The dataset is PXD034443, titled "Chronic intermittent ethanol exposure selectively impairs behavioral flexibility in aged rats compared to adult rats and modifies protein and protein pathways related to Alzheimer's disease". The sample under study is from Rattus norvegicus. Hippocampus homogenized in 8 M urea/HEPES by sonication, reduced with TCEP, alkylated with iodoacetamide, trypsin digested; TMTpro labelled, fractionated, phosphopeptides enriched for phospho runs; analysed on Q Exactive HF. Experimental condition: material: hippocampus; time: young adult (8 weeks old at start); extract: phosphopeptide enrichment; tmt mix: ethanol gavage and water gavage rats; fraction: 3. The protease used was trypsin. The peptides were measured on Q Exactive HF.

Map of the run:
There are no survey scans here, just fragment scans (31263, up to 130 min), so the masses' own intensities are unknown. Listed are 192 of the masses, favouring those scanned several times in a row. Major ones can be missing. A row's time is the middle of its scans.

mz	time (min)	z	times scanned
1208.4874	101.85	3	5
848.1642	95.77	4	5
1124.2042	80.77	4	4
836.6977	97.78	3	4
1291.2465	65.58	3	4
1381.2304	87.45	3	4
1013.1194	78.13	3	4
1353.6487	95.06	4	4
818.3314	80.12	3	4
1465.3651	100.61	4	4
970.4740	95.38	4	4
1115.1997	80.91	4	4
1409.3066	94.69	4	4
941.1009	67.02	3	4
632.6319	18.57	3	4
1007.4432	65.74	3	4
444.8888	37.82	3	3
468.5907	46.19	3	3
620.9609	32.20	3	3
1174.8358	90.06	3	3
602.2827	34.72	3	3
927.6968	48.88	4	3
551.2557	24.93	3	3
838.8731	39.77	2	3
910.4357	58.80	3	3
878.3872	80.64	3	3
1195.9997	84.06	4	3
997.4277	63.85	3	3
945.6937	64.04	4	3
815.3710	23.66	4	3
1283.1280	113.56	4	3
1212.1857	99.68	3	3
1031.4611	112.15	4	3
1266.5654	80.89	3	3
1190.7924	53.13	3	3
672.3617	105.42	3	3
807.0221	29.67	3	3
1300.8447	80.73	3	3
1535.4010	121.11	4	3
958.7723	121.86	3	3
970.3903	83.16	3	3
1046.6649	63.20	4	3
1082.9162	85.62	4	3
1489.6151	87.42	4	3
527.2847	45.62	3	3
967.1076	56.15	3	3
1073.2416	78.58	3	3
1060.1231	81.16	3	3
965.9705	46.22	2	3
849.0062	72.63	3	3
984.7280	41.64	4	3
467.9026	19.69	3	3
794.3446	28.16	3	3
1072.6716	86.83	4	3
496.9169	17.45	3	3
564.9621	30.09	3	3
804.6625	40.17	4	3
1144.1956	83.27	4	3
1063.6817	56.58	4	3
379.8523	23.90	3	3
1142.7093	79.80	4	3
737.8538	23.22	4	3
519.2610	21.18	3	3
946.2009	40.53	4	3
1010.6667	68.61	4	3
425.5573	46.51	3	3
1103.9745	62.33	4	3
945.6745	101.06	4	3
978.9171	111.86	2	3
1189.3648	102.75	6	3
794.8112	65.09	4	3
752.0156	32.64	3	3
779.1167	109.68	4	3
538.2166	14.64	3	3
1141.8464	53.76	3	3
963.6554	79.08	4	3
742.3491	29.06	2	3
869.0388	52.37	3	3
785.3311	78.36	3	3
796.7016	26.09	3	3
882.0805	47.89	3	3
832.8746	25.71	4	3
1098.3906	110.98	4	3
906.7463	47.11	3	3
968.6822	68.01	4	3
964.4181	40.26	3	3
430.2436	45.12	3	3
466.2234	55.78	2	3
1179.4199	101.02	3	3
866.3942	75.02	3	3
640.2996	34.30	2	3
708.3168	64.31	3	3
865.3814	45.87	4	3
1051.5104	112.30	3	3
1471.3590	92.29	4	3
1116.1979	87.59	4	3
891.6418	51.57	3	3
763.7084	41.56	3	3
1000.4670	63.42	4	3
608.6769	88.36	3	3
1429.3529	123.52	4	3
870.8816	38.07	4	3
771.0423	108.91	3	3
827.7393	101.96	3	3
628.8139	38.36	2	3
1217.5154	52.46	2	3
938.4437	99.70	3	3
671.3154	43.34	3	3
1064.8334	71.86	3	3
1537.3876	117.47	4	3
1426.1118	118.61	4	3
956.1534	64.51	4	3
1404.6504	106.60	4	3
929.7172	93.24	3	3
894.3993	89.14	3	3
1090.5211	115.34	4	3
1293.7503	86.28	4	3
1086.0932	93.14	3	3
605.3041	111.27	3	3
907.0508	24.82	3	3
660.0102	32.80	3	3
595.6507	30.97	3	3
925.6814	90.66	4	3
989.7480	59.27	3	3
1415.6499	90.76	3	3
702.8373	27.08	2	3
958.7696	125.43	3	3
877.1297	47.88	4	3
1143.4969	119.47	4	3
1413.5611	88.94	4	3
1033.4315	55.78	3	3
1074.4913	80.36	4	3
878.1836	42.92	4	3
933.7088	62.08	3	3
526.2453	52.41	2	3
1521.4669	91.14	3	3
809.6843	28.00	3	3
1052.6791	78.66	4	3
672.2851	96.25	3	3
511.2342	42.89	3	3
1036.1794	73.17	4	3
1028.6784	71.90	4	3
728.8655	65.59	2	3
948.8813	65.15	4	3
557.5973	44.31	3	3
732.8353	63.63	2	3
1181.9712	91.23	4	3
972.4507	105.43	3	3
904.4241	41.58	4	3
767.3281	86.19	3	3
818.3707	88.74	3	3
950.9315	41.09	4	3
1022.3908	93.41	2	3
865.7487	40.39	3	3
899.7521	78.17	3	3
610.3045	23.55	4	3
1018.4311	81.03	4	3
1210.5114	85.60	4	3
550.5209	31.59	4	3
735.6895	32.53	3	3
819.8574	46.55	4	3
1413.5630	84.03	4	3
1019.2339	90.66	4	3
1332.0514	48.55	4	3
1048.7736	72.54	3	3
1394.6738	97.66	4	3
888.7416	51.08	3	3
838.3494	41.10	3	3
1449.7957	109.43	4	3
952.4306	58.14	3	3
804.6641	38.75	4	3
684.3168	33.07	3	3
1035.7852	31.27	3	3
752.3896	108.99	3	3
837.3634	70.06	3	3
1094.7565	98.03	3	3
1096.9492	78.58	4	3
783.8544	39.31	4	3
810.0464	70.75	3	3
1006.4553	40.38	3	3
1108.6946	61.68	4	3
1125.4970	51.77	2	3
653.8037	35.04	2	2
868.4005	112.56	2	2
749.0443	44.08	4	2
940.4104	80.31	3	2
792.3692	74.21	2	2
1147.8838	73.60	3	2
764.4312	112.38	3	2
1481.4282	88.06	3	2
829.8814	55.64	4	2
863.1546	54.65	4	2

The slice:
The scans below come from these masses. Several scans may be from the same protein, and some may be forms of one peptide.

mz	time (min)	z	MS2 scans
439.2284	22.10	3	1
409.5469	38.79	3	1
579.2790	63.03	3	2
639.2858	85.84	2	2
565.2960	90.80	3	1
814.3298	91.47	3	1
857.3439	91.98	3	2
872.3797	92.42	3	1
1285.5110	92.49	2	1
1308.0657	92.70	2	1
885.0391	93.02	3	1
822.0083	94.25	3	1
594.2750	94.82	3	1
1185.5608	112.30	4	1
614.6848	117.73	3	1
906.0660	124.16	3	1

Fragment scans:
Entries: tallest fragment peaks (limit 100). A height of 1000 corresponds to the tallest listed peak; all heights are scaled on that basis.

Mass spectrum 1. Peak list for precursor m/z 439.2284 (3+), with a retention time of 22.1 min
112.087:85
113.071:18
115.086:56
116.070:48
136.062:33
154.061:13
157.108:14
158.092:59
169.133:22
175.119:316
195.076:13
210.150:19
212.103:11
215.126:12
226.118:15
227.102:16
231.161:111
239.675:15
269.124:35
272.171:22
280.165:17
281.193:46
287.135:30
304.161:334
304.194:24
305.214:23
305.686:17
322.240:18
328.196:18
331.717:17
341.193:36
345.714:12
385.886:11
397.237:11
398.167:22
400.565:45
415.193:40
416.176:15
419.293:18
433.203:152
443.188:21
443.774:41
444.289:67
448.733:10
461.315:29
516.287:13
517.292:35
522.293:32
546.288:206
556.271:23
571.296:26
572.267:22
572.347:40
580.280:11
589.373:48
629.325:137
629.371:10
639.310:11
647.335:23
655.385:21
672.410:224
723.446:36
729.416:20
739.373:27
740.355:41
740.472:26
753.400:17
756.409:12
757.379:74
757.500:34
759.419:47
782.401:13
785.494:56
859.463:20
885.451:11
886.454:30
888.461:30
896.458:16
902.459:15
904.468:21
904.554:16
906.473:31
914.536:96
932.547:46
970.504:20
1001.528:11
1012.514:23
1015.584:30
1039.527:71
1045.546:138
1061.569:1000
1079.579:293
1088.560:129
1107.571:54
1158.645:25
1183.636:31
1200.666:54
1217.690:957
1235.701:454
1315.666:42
Best match: (tmtpro)-RQT(ph)IEER (prob. 0.99)
Assignments:
| m/z | ion |
|---|---|
| 112.087 | imm(R-NH3) |
| 157.108 | y1-H2O+ |
| 158.092 | y1-NH3+ |
| 175.119 | y1+ |
| 231.161 | b1++ |
| 287.135 | y2-NH3+ |
| 304.161 | y2+ |
| 305.214 | whole tag |
| 415.193 | y3-H2O+ |
| 416.176 | y3-NH3+ |
| 433.203 | y3+ |
| 461.315 | b1+ |
| 522.293 | b6-H3PO4++ |
| 546.288 | y4+ |
| 572.347 | b2-NH3+ |
| 589.373 | b2+ |
| 629.325 | y5-H3PO4+ |
| 672.410 | b3-H3PO4+ |
| 757.379 | y6-H3PO4+ |
| 785.494 | b4-H3PO4+ |
| 914.536 | b5-H3PO4+ |
| 1012.514 | b5+ |
| 1315.666 | parent+ |

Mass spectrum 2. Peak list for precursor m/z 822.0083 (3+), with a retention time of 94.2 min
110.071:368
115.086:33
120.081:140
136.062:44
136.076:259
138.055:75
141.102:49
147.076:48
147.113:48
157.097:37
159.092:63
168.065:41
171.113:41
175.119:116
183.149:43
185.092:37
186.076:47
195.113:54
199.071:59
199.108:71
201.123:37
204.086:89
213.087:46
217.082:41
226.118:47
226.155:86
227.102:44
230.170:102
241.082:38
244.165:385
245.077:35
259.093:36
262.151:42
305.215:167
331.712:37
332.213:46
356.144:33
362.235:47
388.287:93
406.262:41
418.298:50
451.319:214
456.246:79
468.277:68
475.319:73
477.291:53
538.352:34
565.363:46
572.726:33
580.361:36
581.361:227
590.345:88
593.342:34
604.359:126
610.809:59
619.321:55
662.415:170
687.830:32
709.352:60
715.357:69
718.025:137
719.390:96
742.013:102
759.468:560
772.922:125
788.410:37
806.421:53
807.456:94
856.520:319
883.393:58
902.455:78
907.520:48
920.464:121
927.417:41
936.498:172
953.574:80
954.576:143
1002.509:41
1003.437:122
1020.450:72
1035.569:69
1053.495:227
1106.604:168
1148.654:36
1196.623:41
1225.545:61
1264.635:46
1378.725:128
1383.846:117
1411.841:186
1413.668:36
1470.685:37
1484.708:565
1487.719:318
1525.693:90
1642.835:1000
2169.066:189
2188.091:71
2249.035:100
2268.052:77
Best match: (tmtpro)-YLPEEVAHS(ph)DIS(ph)ETS(ph)SR (prob. 0.30); (tmtpro)-YLPEEVAHS(ph)DIS(ph)ET(ph)SSR (prob. 0.15); (tmtpro)-YLPEEVAHS(ph)DISET(ph)S(ph)SR (prob. 0.10); something else (prob. 0.45)
These differ only in where the modification sits.
Assignments, taking the likeliest candidate:
| m/z | ion |
|---|---|
| 110.071 | imm(H) |
| 136.076 | imm(Y) |
| 175.119 | y1+ |
| 262.151 | y2+ |
| 305.215 | whole tag |
| 468.277 | b1+ |
| 581.361 | b2+ |
| 807.456 | b4+ |
| 936.498 | b5+ |
| 1035.569 | b6+ |
| 1106.604 | b7+ |
| 1525.693 | b10+ |

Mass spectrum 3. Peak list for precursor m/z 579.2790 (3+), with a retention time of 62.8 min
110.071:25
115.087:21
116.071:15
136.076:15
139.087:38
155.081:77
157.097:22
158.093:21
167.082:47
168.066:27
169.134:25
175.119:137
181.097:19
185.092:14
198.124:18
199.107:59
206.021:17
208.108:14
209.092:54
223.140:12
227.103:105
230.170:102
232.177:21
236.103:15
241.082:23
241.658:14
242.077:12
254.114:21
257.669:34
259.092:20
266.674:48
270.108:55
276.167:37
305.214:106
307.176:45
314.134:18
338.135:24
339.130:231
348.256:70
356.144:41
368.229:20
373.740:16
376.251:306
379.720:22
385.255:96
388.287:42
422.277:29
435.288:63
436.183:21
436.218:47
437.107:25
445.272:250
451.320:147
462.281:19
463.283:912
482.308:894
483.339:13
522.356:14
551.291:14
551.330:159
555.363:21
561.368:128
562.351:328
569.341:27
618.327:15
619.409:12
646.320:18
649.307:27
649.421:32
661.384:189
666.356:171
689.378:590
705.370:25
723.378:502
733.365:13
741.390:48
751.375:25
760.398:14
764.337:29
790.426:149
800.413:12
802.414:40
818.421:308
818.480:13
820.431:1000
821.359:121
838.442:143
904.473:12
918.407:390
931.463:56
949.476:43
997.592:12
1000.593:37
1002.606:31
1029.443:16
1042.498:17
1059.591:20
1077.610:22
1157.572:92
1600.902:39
Best match: (tmtpro)-ASPEEPGDS(ph)PPLR (prob. 0.99)
Assignments:
| m/z | ion |
|---|---|
| 155.081 | int. PG |
| 157.097 | int. SP-CO |
| 158.093 | y1-NH3+ |
| 167.082 | int. SP-H2O |
| 175.119 | y1+ |
| 185.092 | int. SP |
| 199.107 | int. PE-CO |
| 209.092 | int. PE-H2O |
| 227.103 | int. PE |
| 241.082 | int. EE-H2O |
| 241.658 | y4++ |
| 259.092 | int. EE |
| 270.108 | int. PGD |
| 276.167 | y5-H3PO4++ |
| 305.214 | whole tag |
| 314.134 | int. SPE |
| 338.135 | int. PEE-H2O |
| 348.256 | a1+ |
| 356.144 | int. PEE |
| 368.229 | y3-NH3+ |
| 376.251 | b1+ |
| 385.255 | y3+ |
| 435.288 | a2+ |
| 437.107 | int. PGDS(ph) |
| 445.272 | b2-H2O+ |
| 463.283 | b2+ |
| 482.308 | y4+ |
| 551.330 | y5-H3PO4+ |
| 649.307 | y5+ |
| 661.384 | a4+ |
| 666.356 | y6-H3PO4+ |
| 689.378 | b4+ |
| 723.378 | y7-H3PO4+ |
| 764.337 | y6+ |
| 790.426 | a5+ |
| 800.413 | b5-H2O+ |
| 818.421 | b5+ |
| 820.431 | y8-H3PO4+ |
| 821.359 | y7+ |
| 918.407 | y8+ |
| 949.476 | y9-H3PO4+ |
| 1029.443 | y9-H2O+ |

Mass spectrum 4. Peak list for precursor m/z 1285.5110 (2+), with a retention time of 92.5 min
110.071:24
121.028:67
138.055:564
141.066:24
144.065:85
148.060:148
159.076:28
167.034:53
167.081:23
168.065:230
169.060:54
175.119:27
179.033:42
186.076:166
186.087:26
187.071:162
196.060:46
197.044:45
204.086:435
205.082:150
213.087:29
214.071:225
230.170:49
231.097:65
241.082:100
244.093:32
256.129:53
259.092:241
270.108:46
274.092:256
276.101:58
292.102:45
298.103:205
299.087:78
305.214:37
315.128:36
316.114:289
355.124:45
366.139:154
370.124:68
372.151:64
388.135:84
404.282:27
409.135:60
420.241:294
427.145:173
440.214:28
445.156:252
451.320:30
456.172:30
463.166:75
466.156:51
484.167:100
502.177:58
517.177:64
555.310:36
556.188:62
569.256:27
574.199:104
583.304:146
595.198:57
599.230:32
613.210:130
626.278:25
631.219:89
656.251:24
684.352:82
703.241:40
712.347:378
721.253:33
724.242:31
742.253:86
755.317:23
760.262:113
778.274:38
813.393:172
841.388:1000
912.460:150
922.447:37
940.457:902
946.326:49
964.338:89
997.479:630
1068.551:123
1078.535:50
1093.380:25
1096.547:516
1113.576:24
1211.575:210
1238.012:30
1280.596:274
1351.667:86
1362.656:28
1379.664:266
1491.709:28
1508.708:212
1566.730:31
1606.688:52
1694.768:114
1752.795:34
Best match: (tmtpro)-DYEEVGVDS(ph)VEGEGEEEGEE (prob. 0.99)
Assignments:
| m/z | ion |
|---|---|
| 148.060 | y1+ |
| 159.076 | int. EG-CO |
| 169.060 | int. EG-H2O |
| 187.071 | int. EG |
| 244.093 | int. GEG |
| 259.092 | y2-H2O+ |
| 305.214 | whole tag |
| 316.114 | y3-H2O+ |
| 370.124 | int. EEE-H2O |
| 388.135 | int. EEE |
| 420.241 | b1+ |
| 445.156 | y4-H2O+ |
| 463.166 | y4+ |
| 555.310 | a2+ |
| 574.199 | y5-H2O+ |
| 583.304 | b2+ |
| 684.352 | a3+ |
| 703.241 | y6-H2O+ |
| 712.347 | b3+ |
| 721.253 | y6+ |
| 760.262 | y7-H2O+ |
| 778.274 | y7+ |
| 813.393 | a4+ |
| 841.388 | b4+ |
| 912.460 | a5+ |
| 922.447 | b5-H2O+ |
| 940.457 | b5+ |
| 946.326 | y9-H2O+ |
| 964.338 | y9+ |
| 997.479 | b6+ |
| 1068.551 | a7+ |
| 1078.535 | b7-H2O+ |
| 1093.380 | y10+ |
| 1096.547 | b7+ |
| 1211.575 | b8+ |
| 1280.596 | b9-H3PO4+ |
| 1379.664 | b10-H3PO4+ |
| 1508.708 | b11-H3PO4+ |
| 1606.688 | b11+ |
| 1694.768 | b13-H3PO4+ |

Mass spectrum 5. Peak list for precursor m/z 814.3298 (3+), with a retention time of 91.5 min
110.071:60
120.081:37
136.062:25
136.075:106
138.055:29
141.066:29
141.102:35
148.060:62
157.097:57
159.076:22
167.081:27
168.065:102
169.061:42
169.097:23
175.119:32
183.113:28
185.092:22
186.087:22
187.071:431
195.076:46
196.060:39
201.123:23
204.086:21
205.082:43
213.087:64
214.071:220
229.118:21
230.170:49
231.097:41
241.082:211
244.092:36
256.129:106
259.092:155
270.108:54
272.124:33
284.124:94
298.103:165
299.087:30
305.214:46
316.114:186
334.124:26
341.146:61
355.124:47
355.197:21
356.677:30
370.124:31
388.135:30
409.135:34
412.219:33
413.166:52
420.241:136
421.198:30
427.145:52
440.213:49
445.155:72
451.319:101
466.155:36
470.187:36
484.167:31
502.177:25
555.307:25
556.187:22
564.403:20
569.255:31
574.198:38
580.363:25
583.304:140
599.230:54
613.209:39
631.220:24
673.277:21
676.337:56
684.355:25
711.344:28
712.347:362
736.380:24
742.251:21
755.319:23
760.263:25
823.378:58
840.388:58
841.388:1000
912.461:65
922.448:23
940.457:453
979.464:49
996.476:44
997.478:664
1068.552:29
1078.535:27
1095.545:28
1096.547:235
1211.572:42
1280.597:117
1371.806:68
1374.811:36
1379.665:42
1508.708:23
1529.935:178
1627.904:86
Relative to scan 4, the neutral mass is about 129.04 Da lighter. The peaks in common include that scan's b2+, b3+, b4+, b5+, b6+, b7+, b8+ and y1+. Moved by the same mass: scan 4's y4+ to 334.124 (y3+ here).
Best match: (tmtpro)-DYEEVGVDS(ph)VEGEGEEEGE (prob. 0.99)
Assignments:
| m/z | ion |
|---|---|
| 136.075 | imm(Y) |
| 148.060 | y1+ |
| 157.097 | int. VG |
| 187.071 | y2-H2O+ |
| 201.123 | int. EV-CO |
| 205.082 | y2+ |
| 229.118 | int. EV |
| 231.097 | int. EE-CO |
| 241.082 | int. EE-H2O |
| 244.092 | int. GEG |
| 259.092 | int. EE |
| 272.124 | int. GVD |
| 305.214 | whole tag |
| 316.114 | y3-H2O+ |
| 334.124 | y3+ |
| 370.124 | int. EEE-H2O |
| 388.135 | int. EEE |
| 420.241 | b1+ |
| 445.155 | y4-H2O+ |
| 555.307 | a2+ |
| 574.198 | y5-H2O+ |
| 583.304 | b2+ |
| 631.220 | y6-H2O+ |
| 684.355 | a3+ |
| 712.347 | b3+ |
| 760.263 | y7-H2O+ |
| 823.378 | b4-H2O+ |
| 841.388 | b4+ |
| 912.461 | a5+ |
| 922.448 | b5-H2O+ |
| 940.457 | b5+ |
| 979.464 | b6-H2O+ |
| 997.478 | b6+ |
| 1068.552 | a7+ |
| 1078.535 | b7-H2O+ |
| 1096.547 | b7+ |
| 1211.572 | b8+ |
| 1280.597 | b9-H3PO4+ |
| 1379.665 | b10-H3PO4+ |
| 1508.708 | b11-H3PO4+ |

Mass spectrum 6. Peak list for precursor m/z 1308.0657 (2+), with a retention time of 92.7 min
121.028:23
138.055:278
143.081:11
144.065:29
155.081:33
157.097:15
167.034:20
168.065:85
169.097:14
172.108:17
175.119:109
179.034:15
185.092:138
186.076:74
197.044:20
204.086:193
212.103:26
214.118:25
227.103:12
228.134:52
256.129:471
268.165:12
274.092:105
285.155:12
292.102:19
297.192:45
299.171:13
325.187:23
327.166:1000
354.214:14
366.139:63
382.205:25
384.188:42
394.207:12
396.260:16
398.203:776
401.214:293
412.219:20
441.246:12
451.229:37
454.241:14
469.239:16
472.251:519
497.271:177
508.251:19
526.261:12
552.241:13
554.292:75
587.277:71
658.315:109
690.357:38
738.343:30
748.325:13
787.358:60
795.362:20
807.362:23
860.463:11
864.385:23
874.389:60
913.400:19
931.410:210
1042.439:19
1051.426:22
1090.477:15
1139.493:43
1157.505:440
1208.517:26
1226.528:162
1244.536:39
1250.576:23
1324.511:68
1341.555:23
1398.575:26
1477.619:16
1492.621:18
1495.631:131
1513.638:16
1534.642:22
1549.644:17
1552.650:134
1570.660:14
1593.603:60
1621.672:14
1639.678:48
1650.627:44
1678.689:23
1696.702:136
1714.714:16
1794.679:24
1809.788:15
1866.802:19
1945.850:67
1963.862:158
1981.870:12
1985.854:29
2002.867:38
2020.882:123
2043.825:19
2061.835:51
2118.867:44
Best match: (ac)-AAAAAVGPGLGSGPGDS(ph)PEGSEADAPER (prob. 0.99)
Assignments:
| m/z | ion |
|---|---|
| 143.081 | int. AA |
| 155.081 | int. GP |
| 157.097 | a2+ |
| 169.097 | int. AP |
| 175.119 | y1+ |
| 185.092 | b2+ |
| 212.103 | int. GPG |
| 214.118 | int. AAA |
| 227.103 | int. PE |
| 228.134 | a3+ |
| 256.129 | b3+ |
| 268.165 | int. PGL |
| 285.155 | int. AAAA |
| 299.171 | a4+ |
| 325.187 | int. AVGP |
| 327.166 | b4+ |
| 384.188 | y3-NH3+ |
| 398.203 | b5+ |
| 401.214 | y3+ |
| 412.219 | int. PGLGS |
| 454.241 | y4-H2O+ |
| 469.239 | int. PGLGSG |
| 472.251 | y4+ |
| 497.271 | b6+ |
| 554.292 | b7+ |
| 587.277 | y5+ |
| 658.315 | y6+ |
| 690.357 | b9-H2O+ |
| 748.325 | y15-H3PO4++ |
| 787.358 | y7+ |
| 860.463 | b11-H2O+ |
| 874.389 | y8+ |
| 913.400 | y9-H2O+ |
| 931.410 | y9+ |
| 1042.439 | y10-H2O+ |
| 1051.426 | y22-NH3++ |
| 1139.493 | y11-H2O+ |
| 1157.505 | y11+ |
| 1226.528 | y12-H3PO4+ |
| 1324.511 | y12+ |
| 1341.555 | y13-H3PO4+ |
| 1398.575 | y14-H3PO4+ |
| 1495.631 | y15-H3PO4+ |
| 1552.650 | y16-H3PO4+ |
| 1593.603 | y15+ |
| 1639.678 | y17-H3PO4+ |
| 1650.627 | y16+ |
| 1696.702 | y18-H3PO4+ |
| 1794.679 | y18+ |
| 1809.788 | y19-H3PO4+ |
| 1866.802 | y20-H3PO4+ |
| 1963.862 | y21-H3PO4+ |
| 2020.882 | y22-H3PO4+ |
| 2043.825 | y21-H2O+ |
| 2061.835 | y21+ |
| 2118.867 | y22+ |

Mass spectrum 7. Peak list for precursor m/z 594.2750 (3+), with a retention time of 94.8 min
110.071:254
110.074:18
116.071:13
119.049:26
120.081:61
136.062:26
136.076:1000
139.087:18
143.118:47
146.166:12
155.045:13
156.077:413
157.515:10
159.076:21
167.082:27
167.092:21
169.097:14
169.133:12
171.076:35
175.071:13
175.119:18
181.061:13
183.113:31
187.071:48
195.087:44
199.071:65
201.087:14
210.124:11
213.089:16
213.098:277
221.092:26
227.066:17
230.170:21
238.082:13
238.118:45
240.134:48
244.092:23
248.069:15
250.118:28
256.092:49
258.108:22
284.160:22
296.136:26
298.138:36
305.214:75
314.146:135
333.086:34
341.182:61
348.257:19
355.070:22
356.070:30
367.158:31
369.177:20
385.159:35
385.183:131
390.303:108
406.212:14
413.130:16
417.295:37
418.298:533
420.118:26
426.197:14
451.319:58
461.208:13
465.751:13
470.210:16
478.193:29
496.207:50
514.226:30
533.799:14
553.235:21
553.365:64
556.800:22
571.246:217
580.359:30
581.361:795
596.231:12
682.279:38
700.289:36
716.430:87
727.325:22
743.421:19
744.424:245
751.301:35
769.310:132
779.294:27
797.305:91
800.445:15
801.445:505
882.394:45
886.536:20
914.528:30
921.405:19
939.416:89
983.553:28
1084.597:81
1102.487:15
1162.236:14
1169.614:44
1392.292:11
Best match: (tmtpro)-LYYGLS(ph)EGEATGH (prob. 0.99)
Assignments:
| m/z | ion |
|---|---|
| 110.071 | imm(H) |
| 136.076 | imm(Y) |
| 156.077 | y1+ |
| 159.076 | int. TG |
| 187.071 | int. EG |
| 195.087 | y2-H2O+ |
| 201.087 | int. EA |
| 213.098 | y2+ |
| 221.092 | int. YG |
| 258.108 | int. GEA |
| 296.136 | y3-H2O+ |
| 305.214 | whole tag |
| 314.146 | y3+ |
| 385.159 | y8-H3PO4++ |
| 385.183 | y4+ |
| 390.303 | a1+ |
| 418.298 | b1+ |
| 470.210 | y10-H3PO4++ |
| 514.226 | y5+ |
| 553.235 | y6-H2O+ |
| 553.365 | a2+ |
| 571.246 | y6+ |
| 581.361 | b2+ |
| 682.279 | y7-H2O+ |
| 700.289 | y7+ |
| 716.430 | a3+ |
| 744.424 | b3+ |
| 769.310 | y8-H3PO4+ |
| 801.445 | b4+ |
| 882.394 | y9-H3PO4+ |
| 886.536 | a5+ |
| 914.528 | b5+ |
| 939.416 | y10-H3PO4+ |
| 983.553 | b6-H3PO4+ |
| 1102.487 | y11-H3PO4+ |
| 1169.614 | b8-H3PO4+ |

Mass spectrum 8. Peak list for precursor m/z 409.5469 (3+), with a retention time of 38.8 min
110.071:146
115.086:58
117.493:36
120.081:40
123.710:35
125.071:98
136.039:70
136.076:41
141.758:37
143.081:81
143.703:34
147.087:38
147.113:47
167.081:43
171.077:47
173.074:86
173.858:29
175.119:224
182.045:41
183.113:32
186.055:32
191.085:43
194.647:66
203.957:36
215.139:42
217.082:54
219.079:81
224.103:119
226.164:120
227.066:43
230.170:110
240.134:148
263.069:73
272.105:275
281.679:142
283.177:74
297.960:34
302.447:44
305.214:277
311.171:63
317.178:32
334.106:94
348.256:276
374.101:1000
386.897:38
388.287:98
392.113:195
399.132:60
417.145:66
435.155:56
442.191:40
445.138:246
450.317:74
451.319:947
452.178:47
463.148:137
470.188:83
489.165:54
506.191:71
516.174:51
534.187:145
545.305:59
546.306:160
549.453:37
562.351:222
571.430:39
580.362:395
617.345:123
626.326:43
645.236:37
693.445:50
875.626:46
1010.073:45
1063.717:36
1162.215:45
Best match: EDM(ox)AALEK(tmtpro) (prob. 0.99)
Assignments:
| m/z | ion |
|---|---|
| 115.086 | int. AA-CO |
| 143.081 | int. AA |
| 191.085 | int. M(ox)A-CO |
| 217.082 | a2+ |
| 219.079 | int. M(ox)A |
| 226.164 | y1++ |
| 227.066 | b2-H2O+ |
| 263.069 | int. DM(ox) |
| 281.679 | y2-H2O++ |
| 305.214 | whole tag |
| 334.106 | int. DM(ox)A |
| 374.101 | b3-H2O+ |
| 392.113 | b3+ |
| 435.155 | a4+ |
| 445.138 | b4-H2O+ |
| 451.319 | y1+ |
| 463.148 | b4+ |
| 470.188 | b5-CH4SO+ |
| 506.191 | a5+ |
| 516.174 | b5-H2O+ |
| 534.187 | b5+ |
| 562.351 | y2-H2O+ |
| 580.362 | y2+ |
| 693.445 | y3+ |

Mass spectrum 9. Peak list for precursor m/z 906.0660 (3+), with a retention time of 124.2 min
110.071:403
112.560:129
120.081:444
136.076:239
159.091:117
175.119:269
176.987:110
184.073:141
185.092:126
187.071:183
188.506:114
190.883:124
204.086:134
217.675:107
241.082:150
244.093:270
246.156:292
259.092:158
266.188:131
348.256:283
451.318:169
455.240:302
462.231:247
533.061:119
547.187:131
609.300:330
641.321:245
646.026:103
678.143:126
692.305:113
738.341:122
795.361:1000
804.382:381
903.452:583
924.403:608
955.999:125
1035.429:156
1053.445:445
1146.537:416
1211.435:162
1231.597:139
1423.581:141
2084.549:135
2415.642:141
Best match: (tmtpro)-AFVHWY(ph)VGEGMEEGEFSEAR picked at isotope +2 (prob. 0.90)
Assignments:
| m/z | ion |
|---|---|
| 110.071 | imm(H) |
| 120.081 | imm(F) |
| 136.076 | imm(Y) |
| 159.091 | imm(W) |
| 175.119 | y1+ |
| 187.071 | int. GE |
| 241.082 | int. EE-H2O |
| 244.093 | int. GEG |
| 246.156 | y2+ |
| 259.092 | int. EE |
| 348.256 | a1+ |
| 462.231 | y4+ |
| 609.300 | y5+ |
| 738.341 | y6+ |
| 795.361 | y7+ |
| 924.403 | y8+ |
| 1035.429 | y9-H2O+ |
| 1053.445 | y9+ |

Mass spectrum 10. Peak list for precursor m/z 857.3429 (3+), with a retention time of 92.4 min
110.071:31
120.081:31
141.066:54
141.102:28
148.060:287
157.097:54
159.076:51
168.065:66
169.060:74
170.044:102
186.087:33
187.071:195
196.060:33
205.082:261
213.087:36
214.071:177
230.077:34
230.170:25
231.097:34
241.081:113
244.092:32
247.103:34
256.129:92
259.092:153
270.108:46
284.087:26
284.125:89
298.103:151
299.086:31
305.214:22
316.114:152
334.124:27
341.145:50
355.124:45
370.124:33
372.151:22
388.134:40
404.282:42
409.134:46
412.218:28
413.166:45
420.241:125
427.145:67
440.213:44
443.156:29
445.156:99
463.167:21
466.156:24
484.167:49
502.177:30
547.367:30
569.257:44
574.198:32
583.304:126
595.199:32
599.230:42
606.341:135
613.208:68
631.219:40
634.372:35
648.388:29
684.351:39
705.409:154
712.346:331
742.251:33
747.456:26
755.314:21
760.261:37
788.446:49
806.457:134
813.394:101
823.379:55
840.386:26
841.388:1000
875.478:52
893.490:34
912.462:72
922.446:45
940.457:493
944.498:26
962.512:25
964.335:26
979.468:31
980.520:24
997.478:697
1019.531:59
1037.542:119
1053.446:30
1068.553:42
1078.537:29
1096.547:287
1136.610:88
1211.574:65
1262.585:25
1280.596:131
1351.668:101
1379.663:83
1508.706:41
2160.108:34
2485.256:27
Same neutral mass as scan 4, at another charge and at about the same time. The peaks in common include that scan's b4+, b5+, b6+, b7+, b8+, y1+, y4+ and y9+.
Best match: (tmtpro)-DYEEVGVDS(ph)VEGEGEEEGEE (prob. 0.98)
Assignments:
| m/z | ion |
|---|---|
| 148.060 | y1+ |
| 157.097 | int. VG |
| 159.076 | int. EG-CO |
| 169.060 | int. EG-H2O |
| 187.071 | int. EG |
| 244.092 | int. GEG |
| 259.092 | y2-H2O+ |
| 305.214 | whole tag |
| 316.114 | y3-H2O+ |
| 334.124 | y3+ |
| 370.124 | int. EEE-H2O |
| 388.134 | int. EEE |
| 420.241 | b1+ |
| 445.156 | y4-H2O+ |
| 463.167 | y4+ |
| 574.198 | y5-H2O+ |
| 583.304 | b2+ |
| 684.351 | a3+ |
| 712.346 | b3+ |
| 760.261 | y7-H2O+ |
| 813.394 | a4+ |
| 823.379 | b4-H2O+ |
| 841.388 | b4+ |
| 912.462 | a5+ |
| 922.446 | b5-H2O+ |
| 940.457 | b5+ |
| 964.335 | y9+ |
| 979.468 | b6-H2O+ |
| 997.478 | b6+ |
| 1068.553 | a7+ |
| 1078.537 | b7-H2O+ |
| 1096.547 | b7+ |
| 1211.574 | b8+ |
| 1280.596 | b9-H3PO4+ |
| 1379.663 | b10-H3PO4+ |
| 1508.706 | b11-H3PO4+ |

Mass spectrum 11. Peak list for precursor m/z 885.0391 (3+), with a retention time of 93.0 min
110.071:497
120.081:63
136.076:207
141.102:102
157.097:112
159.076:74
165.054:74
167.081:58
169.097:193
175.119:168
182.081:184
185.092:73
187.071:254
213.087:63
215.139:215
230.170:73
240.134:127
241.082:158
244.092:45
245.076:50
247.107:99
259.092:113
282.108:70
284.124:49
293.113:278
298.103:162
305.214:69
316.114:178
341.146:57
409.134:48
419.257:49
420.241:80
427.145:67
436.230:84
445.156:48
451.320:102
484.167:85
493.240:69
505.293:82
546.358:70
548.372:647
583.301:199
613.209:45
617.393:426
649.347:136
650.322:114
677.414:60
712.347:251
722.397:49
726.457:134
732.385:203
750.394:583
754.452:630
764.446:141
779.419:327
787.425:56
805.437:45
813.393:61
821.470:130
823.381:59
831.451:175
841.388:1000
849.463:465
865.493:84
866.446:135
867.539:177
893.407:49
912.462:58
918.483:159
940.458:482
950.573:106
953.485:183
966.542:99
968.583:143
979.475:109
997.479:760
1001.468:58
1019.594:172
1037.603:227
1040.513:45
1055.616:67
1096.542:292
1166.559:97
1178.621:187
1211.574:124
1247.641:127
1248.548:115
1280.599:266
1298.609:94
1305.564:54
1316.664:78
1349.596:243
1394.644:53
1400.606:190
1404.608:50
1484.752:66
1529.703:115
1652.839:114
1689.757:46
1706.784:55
Compared with scan 4, this peptide measures about 83.09 Da heavier. The peaks in common include that scan's b1+, b2+, b3+, b4+, b5+, b6+, b7+ and b8+.
Best match: (tmtpro)-DYEEVGVDSVEGEGEEEGEEY (prob. 0.99)
Assignments:
| m/z | ion |
|---|---|
| 136.076 | imm(Y) |
| 182.081 | y1+ |
| 244.092 | int. GEG |
| 293.113 | y2-H2O+ |
| 298.103 | int. EGE-H2O |
| 305.214 | whole tag |
| 316.114 | int. EGE |
| 420.241 | b1+ |
| 445.156 | int. EGEE |
| 583.301 | b2+ |
| 712.347 | b3+ |
| 813.393 | a4+ |
| 823.381 | b4-H2O+ |
| 841.388 | b4+ |
| 912.462 | a5+ |
| 940.458 | b5+ |
| 979.475 | b6-H2O+ |
| 997.479 | b6+ |
| 1096.542 | b7+ |
| 1211.574 | b8+ |
| 1280.599 | b9-H2O+ |
| 1298.609 | b9+ |

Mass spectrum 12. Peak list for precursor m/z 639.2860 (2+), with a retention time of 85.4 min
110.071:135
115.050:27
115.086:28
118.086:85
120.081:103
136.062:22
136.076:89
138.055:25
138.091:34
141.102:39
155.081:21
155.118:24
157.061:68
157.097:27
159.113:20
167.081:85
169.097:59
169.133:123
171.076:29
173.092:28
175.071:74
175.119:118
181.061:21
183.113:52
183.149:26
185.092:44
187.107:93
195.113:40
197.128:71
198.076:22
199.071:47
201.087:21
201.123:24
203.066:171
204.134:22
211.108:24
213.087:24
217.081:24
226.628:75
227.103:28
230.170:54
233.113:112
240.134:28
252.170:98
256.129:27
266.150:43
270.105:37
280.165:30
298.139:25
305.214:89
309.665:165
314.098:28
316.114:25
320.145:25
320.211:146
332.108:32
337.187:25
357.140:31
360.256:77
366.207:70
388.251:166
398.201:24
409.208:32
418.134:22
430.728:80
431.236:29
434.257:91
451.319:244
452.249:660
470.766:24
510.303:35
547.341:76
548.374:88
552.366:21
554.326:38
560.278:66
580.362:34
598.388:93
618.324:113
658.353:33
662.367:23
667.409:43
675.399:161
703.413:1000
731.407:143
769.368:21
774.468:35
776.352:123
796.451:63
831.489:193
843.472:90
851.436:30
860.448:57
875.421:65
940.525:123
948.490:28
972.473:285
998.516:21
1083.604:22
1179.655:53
Best match: (tmtpro)-M(ox)PS(ph)IESDV (prob. 0.99)
Assignments:
| m/z | ion |
|---|---|
| 118.086 | y1+ |
| 233.113 | y2+ |
| 305.214 | whole tag |
| 320.145 | y3+ |
| 452.249 | b1+ |
| 618.324 | b3-H3PO4+ |
| 731.407 | b4-H3PO4+ |
| 860.448 | b5-H3PO4+ |
Probably mixed in: (tmtpro)-ELQVGIPVTDEAGQR, charge 3, m/z 639.35; its peaks: y1+ 175.119, y4+ 431.236, b2+ 547.341, y5+ 560.278, b3+ 675.399, b4+ 774.468, y7+ 776.352, b5+ 831.489, y8+ 875.421, y9+ 972.473

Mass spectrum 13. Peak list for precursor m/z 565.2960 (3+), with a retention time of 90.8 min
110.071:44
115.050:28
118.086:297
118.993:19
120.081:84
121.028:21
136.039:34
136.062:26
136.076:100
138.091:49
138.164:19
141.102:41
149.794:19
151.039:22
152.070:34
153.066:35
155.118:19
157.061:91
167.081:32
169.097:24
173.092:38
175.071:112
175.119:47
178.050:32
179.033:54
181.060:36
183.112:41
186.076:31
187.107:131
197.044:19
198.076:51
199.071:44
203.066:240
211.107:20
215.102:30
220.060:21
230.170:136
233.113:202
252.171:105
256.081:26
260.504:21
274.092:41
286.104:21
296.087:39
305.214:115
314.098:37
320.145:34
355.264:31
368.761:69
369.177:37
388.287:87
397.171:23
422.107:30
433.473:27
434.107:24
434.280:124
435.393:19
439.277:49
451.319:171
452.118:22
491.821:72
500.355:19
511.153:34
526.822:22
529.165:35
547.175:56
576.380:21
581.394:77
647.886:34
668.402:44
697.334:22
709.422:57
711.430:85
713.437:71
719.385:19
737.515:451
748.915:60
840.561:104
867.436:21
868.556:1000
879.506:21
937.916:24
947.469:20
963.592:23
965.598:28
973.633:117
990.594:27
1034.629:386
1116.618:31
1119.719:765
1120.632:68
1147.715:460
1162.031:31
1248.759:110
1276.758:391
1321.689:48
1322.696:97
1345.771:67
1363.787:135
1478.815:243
Relative to scan 12, the neutral mass is about 416.31 Da heavier. Recurring here: that scan's y1+, y2+ and y3+. Moved by the same mass: scan 12's b1+ to 868.556 (b2+ here).
Best match: (tmtpro)-K(tmtpro)MPS(ph)IESDV (prob. 0.90); (tmtpro)-K(tmtpro)MPSIES(ph)DV (prob. 0.10)
These differ only in where the modification sits.
Assignments, taking the likeliest candidate:
| m/z | ion |
|---|---|
| 118.086 | y1+ |
| 175.071 | int. SD-CO |
| 203.066 | int. SD |
| 215.102 | y2-H2O+ |
| 233.113 | y2+ |
| 305.214 | whole tag |
| 320.145 | y3+ |
| 737.515 | b1+ |
| 840.561 | a2+ |
| 868.556 | b2+ |
| 1034.629 | b4-H3PO4+ |
| 1147.715 | b5-H3PO4+ |
| 1276.758 | b6-H3PO4+ |
| 1363.787 | b7-H3PO4+ |
| 1478.815 | b8-H3PO4+ |

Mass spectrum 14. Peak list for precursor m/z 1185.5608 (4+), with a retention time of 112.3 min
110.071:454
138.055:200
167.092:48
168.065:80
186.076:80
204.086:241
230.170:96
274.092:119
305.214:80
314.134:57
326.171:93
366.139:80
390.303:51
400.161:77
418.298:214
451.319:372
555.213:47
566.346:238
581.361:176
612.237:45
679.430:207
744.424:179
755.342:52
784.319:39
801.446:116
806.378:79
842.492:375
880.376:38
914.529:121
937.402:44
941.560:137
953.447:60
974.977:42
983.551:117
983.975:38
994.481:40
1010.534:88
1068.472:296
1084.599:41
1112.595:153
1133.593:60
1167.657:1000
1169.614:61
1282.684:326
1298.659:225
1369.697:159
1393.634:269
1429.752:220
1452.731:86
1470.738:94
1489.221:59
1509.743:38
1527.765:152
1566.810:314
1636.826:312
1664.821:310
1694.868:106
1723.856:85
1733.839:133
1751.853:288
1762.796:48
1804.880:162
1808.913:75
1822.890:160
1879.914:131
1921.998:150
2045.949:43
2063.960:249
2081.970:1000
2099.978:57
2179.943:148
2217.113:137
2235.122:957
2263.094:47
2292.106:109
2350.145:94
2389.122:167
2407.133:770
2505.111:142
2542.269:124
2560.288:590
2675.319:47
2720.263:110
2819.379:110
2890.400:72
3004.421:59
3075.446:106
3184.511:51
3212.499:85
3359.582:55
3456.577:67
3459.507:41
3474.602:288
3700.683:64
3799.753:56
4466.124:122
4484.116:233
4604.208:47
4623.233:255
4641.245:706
Compared with scan 7, the neutral mass is about 2958.41 Da heavier. Recurring here: that scan's b1+, b2+, b3+, b4+ and b5+.
Best match: (tmtpro)-LYYGLS(ph)EGEATGHSAGSDPLDPTDLNGAHFDPEVYLDK(tmtpro) (prob. 0.99)
Assignments:
| m/z | ion |
|---|---|
| 110.071 | imm(H) |
| 305.214 | whole tag |
| 314.134 | int. DPT |
| 326.171 | int. DPL |
| 390.303 | a1+ |
| 400.161 | int. HFD |
| 418.298 | b1+ |
| 451.319 | y1+ |
| 566.346 | y2+ |
| 581.361 | b2+ |
| 679.430 | y3+ |
| 744.424 | b3+ |
| 801.446 | b4+ |
| 842.492 | y4+ |
| 914.529 | b5+ |
| 941.560 | y5+ |
| 983.551 | b6-H3PO4+ |
| 983.975 | b17-H3PO4++ |
| 1112.595 | b7-H3PO4+ |
| 1167.657 | y7+ |
| 1169.614 | b8-H3PO4+ |
| 1282.684 | y8+ |
| 1298.659 | b9-H3PO4+ |
| 1369.697 | b10-H3PO4+ |
| 1429.752 | y9+ |
| 1470.738 | b11-H3PO4+ |
| 1489.221 | y25++ |
| 1527.765 | b12-H3PO4+ |
| 1566.810 | y10+ |
| 1664.821 | b13-H3PO4+ |
| 1694.868 | y12+ |
| 1751.853 | b14-H3PO4+ |
| 1762.796 | b13+ |
| 1808.913 | y13+ |
| 1822.890 | b15-H3PO4+ |
| 1879.914 | b16-H3PO4+ |
| 1921.998 | y14+ |
| 2081.970 | b18-H3PO4+ |
| 2179.943 | b18+ |
| 2217.113 | y17-H2O+ |
| 2235.122 | y17+ |
| 2292.106 | b20-H3PO4+ |
| 2350.145 | y18+ |
| 2407.133 | b21-H3PO4+ |
| 2505.111 | b21+ |
| 2542.269 | y20-H2O+ |
| 2560.288 | y20+ |
| 2675.319 | y21+ |
| 2720.263 | b24-H3PO4+ |
| 2819.379 | y23+ |
| 2890.400 | y24+ |
| 3004.421 | b27-H3PO4+ |
| 3075.446 | b28-H3PO4+ |
| 3212.499 | b29-H3PO4+ |
| 3359.582 | b30-H3PO4+ |
| 3474.602 | b31-H3PO4+ |
| 3700.683 | b33-H3PO4+ |
| 3799.753 | b34-H3PO4+ |

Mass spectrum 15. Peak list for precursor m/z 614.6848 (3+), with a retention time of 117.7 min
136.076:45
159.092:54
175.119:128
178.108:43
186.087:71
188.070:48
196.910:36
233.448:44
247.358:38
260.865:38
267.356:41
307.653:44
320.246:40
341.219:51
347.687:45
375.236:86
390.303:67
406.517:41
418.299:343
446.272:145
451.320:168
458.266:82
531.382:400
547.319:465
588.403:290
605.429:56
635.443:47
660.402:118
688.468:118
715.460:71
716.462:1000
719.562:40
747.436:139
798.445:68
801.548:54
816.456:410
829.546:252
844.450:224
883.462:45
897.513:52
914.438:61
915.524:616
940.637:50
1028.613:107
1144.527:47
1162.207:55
Best match: (tmtpro)-LIGQIVS(ph)SITASLR (prob. 0.98)
Assignments:
| m/z | ion |
|---|---|
| 175.119 | y1+ |
| 186.087 | int. GQ |
| 341.219 | int. QIV |
| 375.236 | y3+ |
| 390.303 | a1+ |
| 418.299 | b1+ |
| 446.272 | y4+ |
| 458.266 | y9-H3PO4++ |
| 531.382 | b2+ |
| 547.319 | y5+ |
| 588.403 | b3+ |
| 660.402 | y6+ |
| 688.468 | a4+ |
| 716.462 | b4+ |
| 747.436 | y7+ |
| 801.548 | a5+ |
| 816.456 | y8-H3PO4+ |
| 829.546 | b5+ |
| 914.438 | y8+ |
| 915.524 | y9-H3PO4+ |
| 1028.613 | y10-H3PO4+ |

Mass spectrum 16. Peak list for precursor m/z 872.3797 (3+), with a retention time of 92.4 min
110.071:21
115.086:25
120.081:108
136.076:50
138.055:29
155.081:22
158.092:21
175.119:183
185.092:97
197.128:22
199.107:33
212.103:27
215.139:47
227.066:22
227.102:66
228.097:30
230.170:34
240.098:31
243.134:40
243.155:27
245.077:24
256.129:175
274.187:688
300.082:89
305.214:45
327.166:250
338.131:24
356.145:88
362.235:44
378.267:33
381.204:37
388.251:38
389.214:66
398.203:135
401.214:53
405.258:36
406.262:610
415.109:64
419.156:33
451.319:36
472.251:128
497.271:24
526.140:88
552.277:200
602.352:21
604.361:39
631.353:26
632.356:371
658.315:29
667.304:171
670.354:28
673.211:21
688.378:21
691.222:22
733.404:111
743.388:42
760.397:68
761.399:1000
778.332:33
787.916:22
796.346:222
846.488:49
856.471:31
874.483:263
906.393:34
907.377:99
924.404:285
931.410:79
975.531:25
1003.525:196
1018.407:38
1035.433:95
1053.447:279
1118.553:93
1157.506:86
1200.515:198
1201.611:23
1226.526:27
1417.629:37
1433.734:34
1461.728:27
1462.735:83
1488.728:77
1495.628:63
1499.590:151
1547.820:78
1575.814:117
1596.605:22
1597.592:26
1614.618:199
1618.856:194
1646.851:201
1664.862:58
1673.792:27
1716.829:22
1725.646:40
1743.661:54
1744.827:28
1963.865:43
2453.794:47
Same neutral mass as scan 6, at another charge and at about the same time. Recurring here: scan 6's b5+, b6+, y1+, y3+, y4+, y6+, y9+ and y11+.
Best match: (ac)-AAAAAVGPGLGSGPGDS(ph)PEGSEADAPER (prob. 0.85); something else (prob. 0.15)
Assignments:
| m/z | ion |
|---|---|
| 158.092 | y1-NH3+ |
| 175.119 | y1+ |
| 185.092 | b2+ |
| 256.129 | b3+ |
| 327.166 | b4+ |
| 398.203 | b5+ |
| 401.214 | y3+ |
| 472.251 | y4+ |
| 497.271 | b6+ |
| 658.315 | y6+ |
| 931.410 | y9+ |
| 1157.506 | y11+ |
| 1226.526 | y12-H3PO4+ |
| 1495.628 | y15-H3PO4+ |
| 1963.865 | y21-H3PO4+ |

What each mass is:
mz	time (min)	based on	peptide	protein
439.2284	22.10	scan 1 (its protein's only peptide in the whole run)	(tmtpro)-RQT(ph)IEER	Eif3a (rests on one peptide)
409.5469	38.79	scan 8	EDM(ox)AALEK(tmtpro)	Tuba1a (or a close relative)
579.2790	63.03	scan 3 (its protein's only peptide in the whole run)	(tmtpro)-ASPEEPGDS(ph)PPLR	Scap (rests on one peptide)
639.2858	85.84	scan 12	(tmtpro)-M(ox)PS(ph)IESDV	Grin2a
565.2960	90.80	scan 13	(tmtpro)-K(tmtpro)MPS(ph)IESDV (site uncertain)	Grin2a
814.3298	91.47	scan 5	(tmtpro)-DYEEVGVDS(ph)VEGEGEEEGE	Tuba1a (or a close relative)
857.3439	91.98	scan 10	(tmtpro)-DYEEVGVDS(ph)VEGEGEEEGEE	Tuba1a (or a close relative)
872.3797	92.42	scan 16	(ac)-AAAAAVGPGLGSGPGDS(ph)PEGSEADAPER	Vps51
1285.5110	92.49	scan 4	(tmtpro)-DYEEVGVDS(ph)VEGEGEEEGEE	Tuba1a (or a close relative)
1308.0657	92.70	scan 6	(ac)-AAAAAVGPGLGSGPGDS(ph)PEGSEADAPER	Vps51
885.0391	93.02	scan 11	(tmtpro)-DYEEVGVDSVEGEGEEEGEEY	Tuba1a (or a close relative)
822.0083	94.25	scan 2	(tmtpro)-YLPEEVAHS(ph)DIS(ph)ETS(ph)SR (only a guess)	Grin2a, if the peptide is right
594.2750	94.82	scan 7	(tmtpro)-LYYGLS(ph)EGEATGH	Vps51
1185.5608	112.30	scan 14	(tmtpro)-LYYGLS(ph)EGEATGHSAGSDPLDPTDLNGAHFDPEVYLDK(tmtpro)	Vps51
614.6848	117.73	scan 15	(tmtpro)-LIGQIVS(ph)SITASLR	Tuba1a (or a close relative)
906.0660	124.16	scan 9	(tmtpro)-AFVHWY(ph)VGEGMEEGEFSEAR picked at isotope +2	Tuba1a (or a close relative)

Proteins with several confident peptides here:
- Scans 4, 5, 8, 9, 10, 11 and 15: 6 peptides of Tubulin alpha-1A chain (Tuba1a, P68370). These scans cover residues 230-243 and 403-451 of its 451 residues. Each could also come from a close relative.
- Scans 6, 7, 14 and 16: 3 peptides of Vacuolar protein sorting-associated protein 51 homolog (Vps51, A6HZC7). These scans cover residues 2-29 and 39-76 of its 782 residues.
- Scans 12 and 13: 2 peptides of Glutamate receptor ionotropic, NMDA 2A (Grin2a, Q00959). These scans cover residues 1456-1464 of its 1464 residues. Scan 2 may belong here too.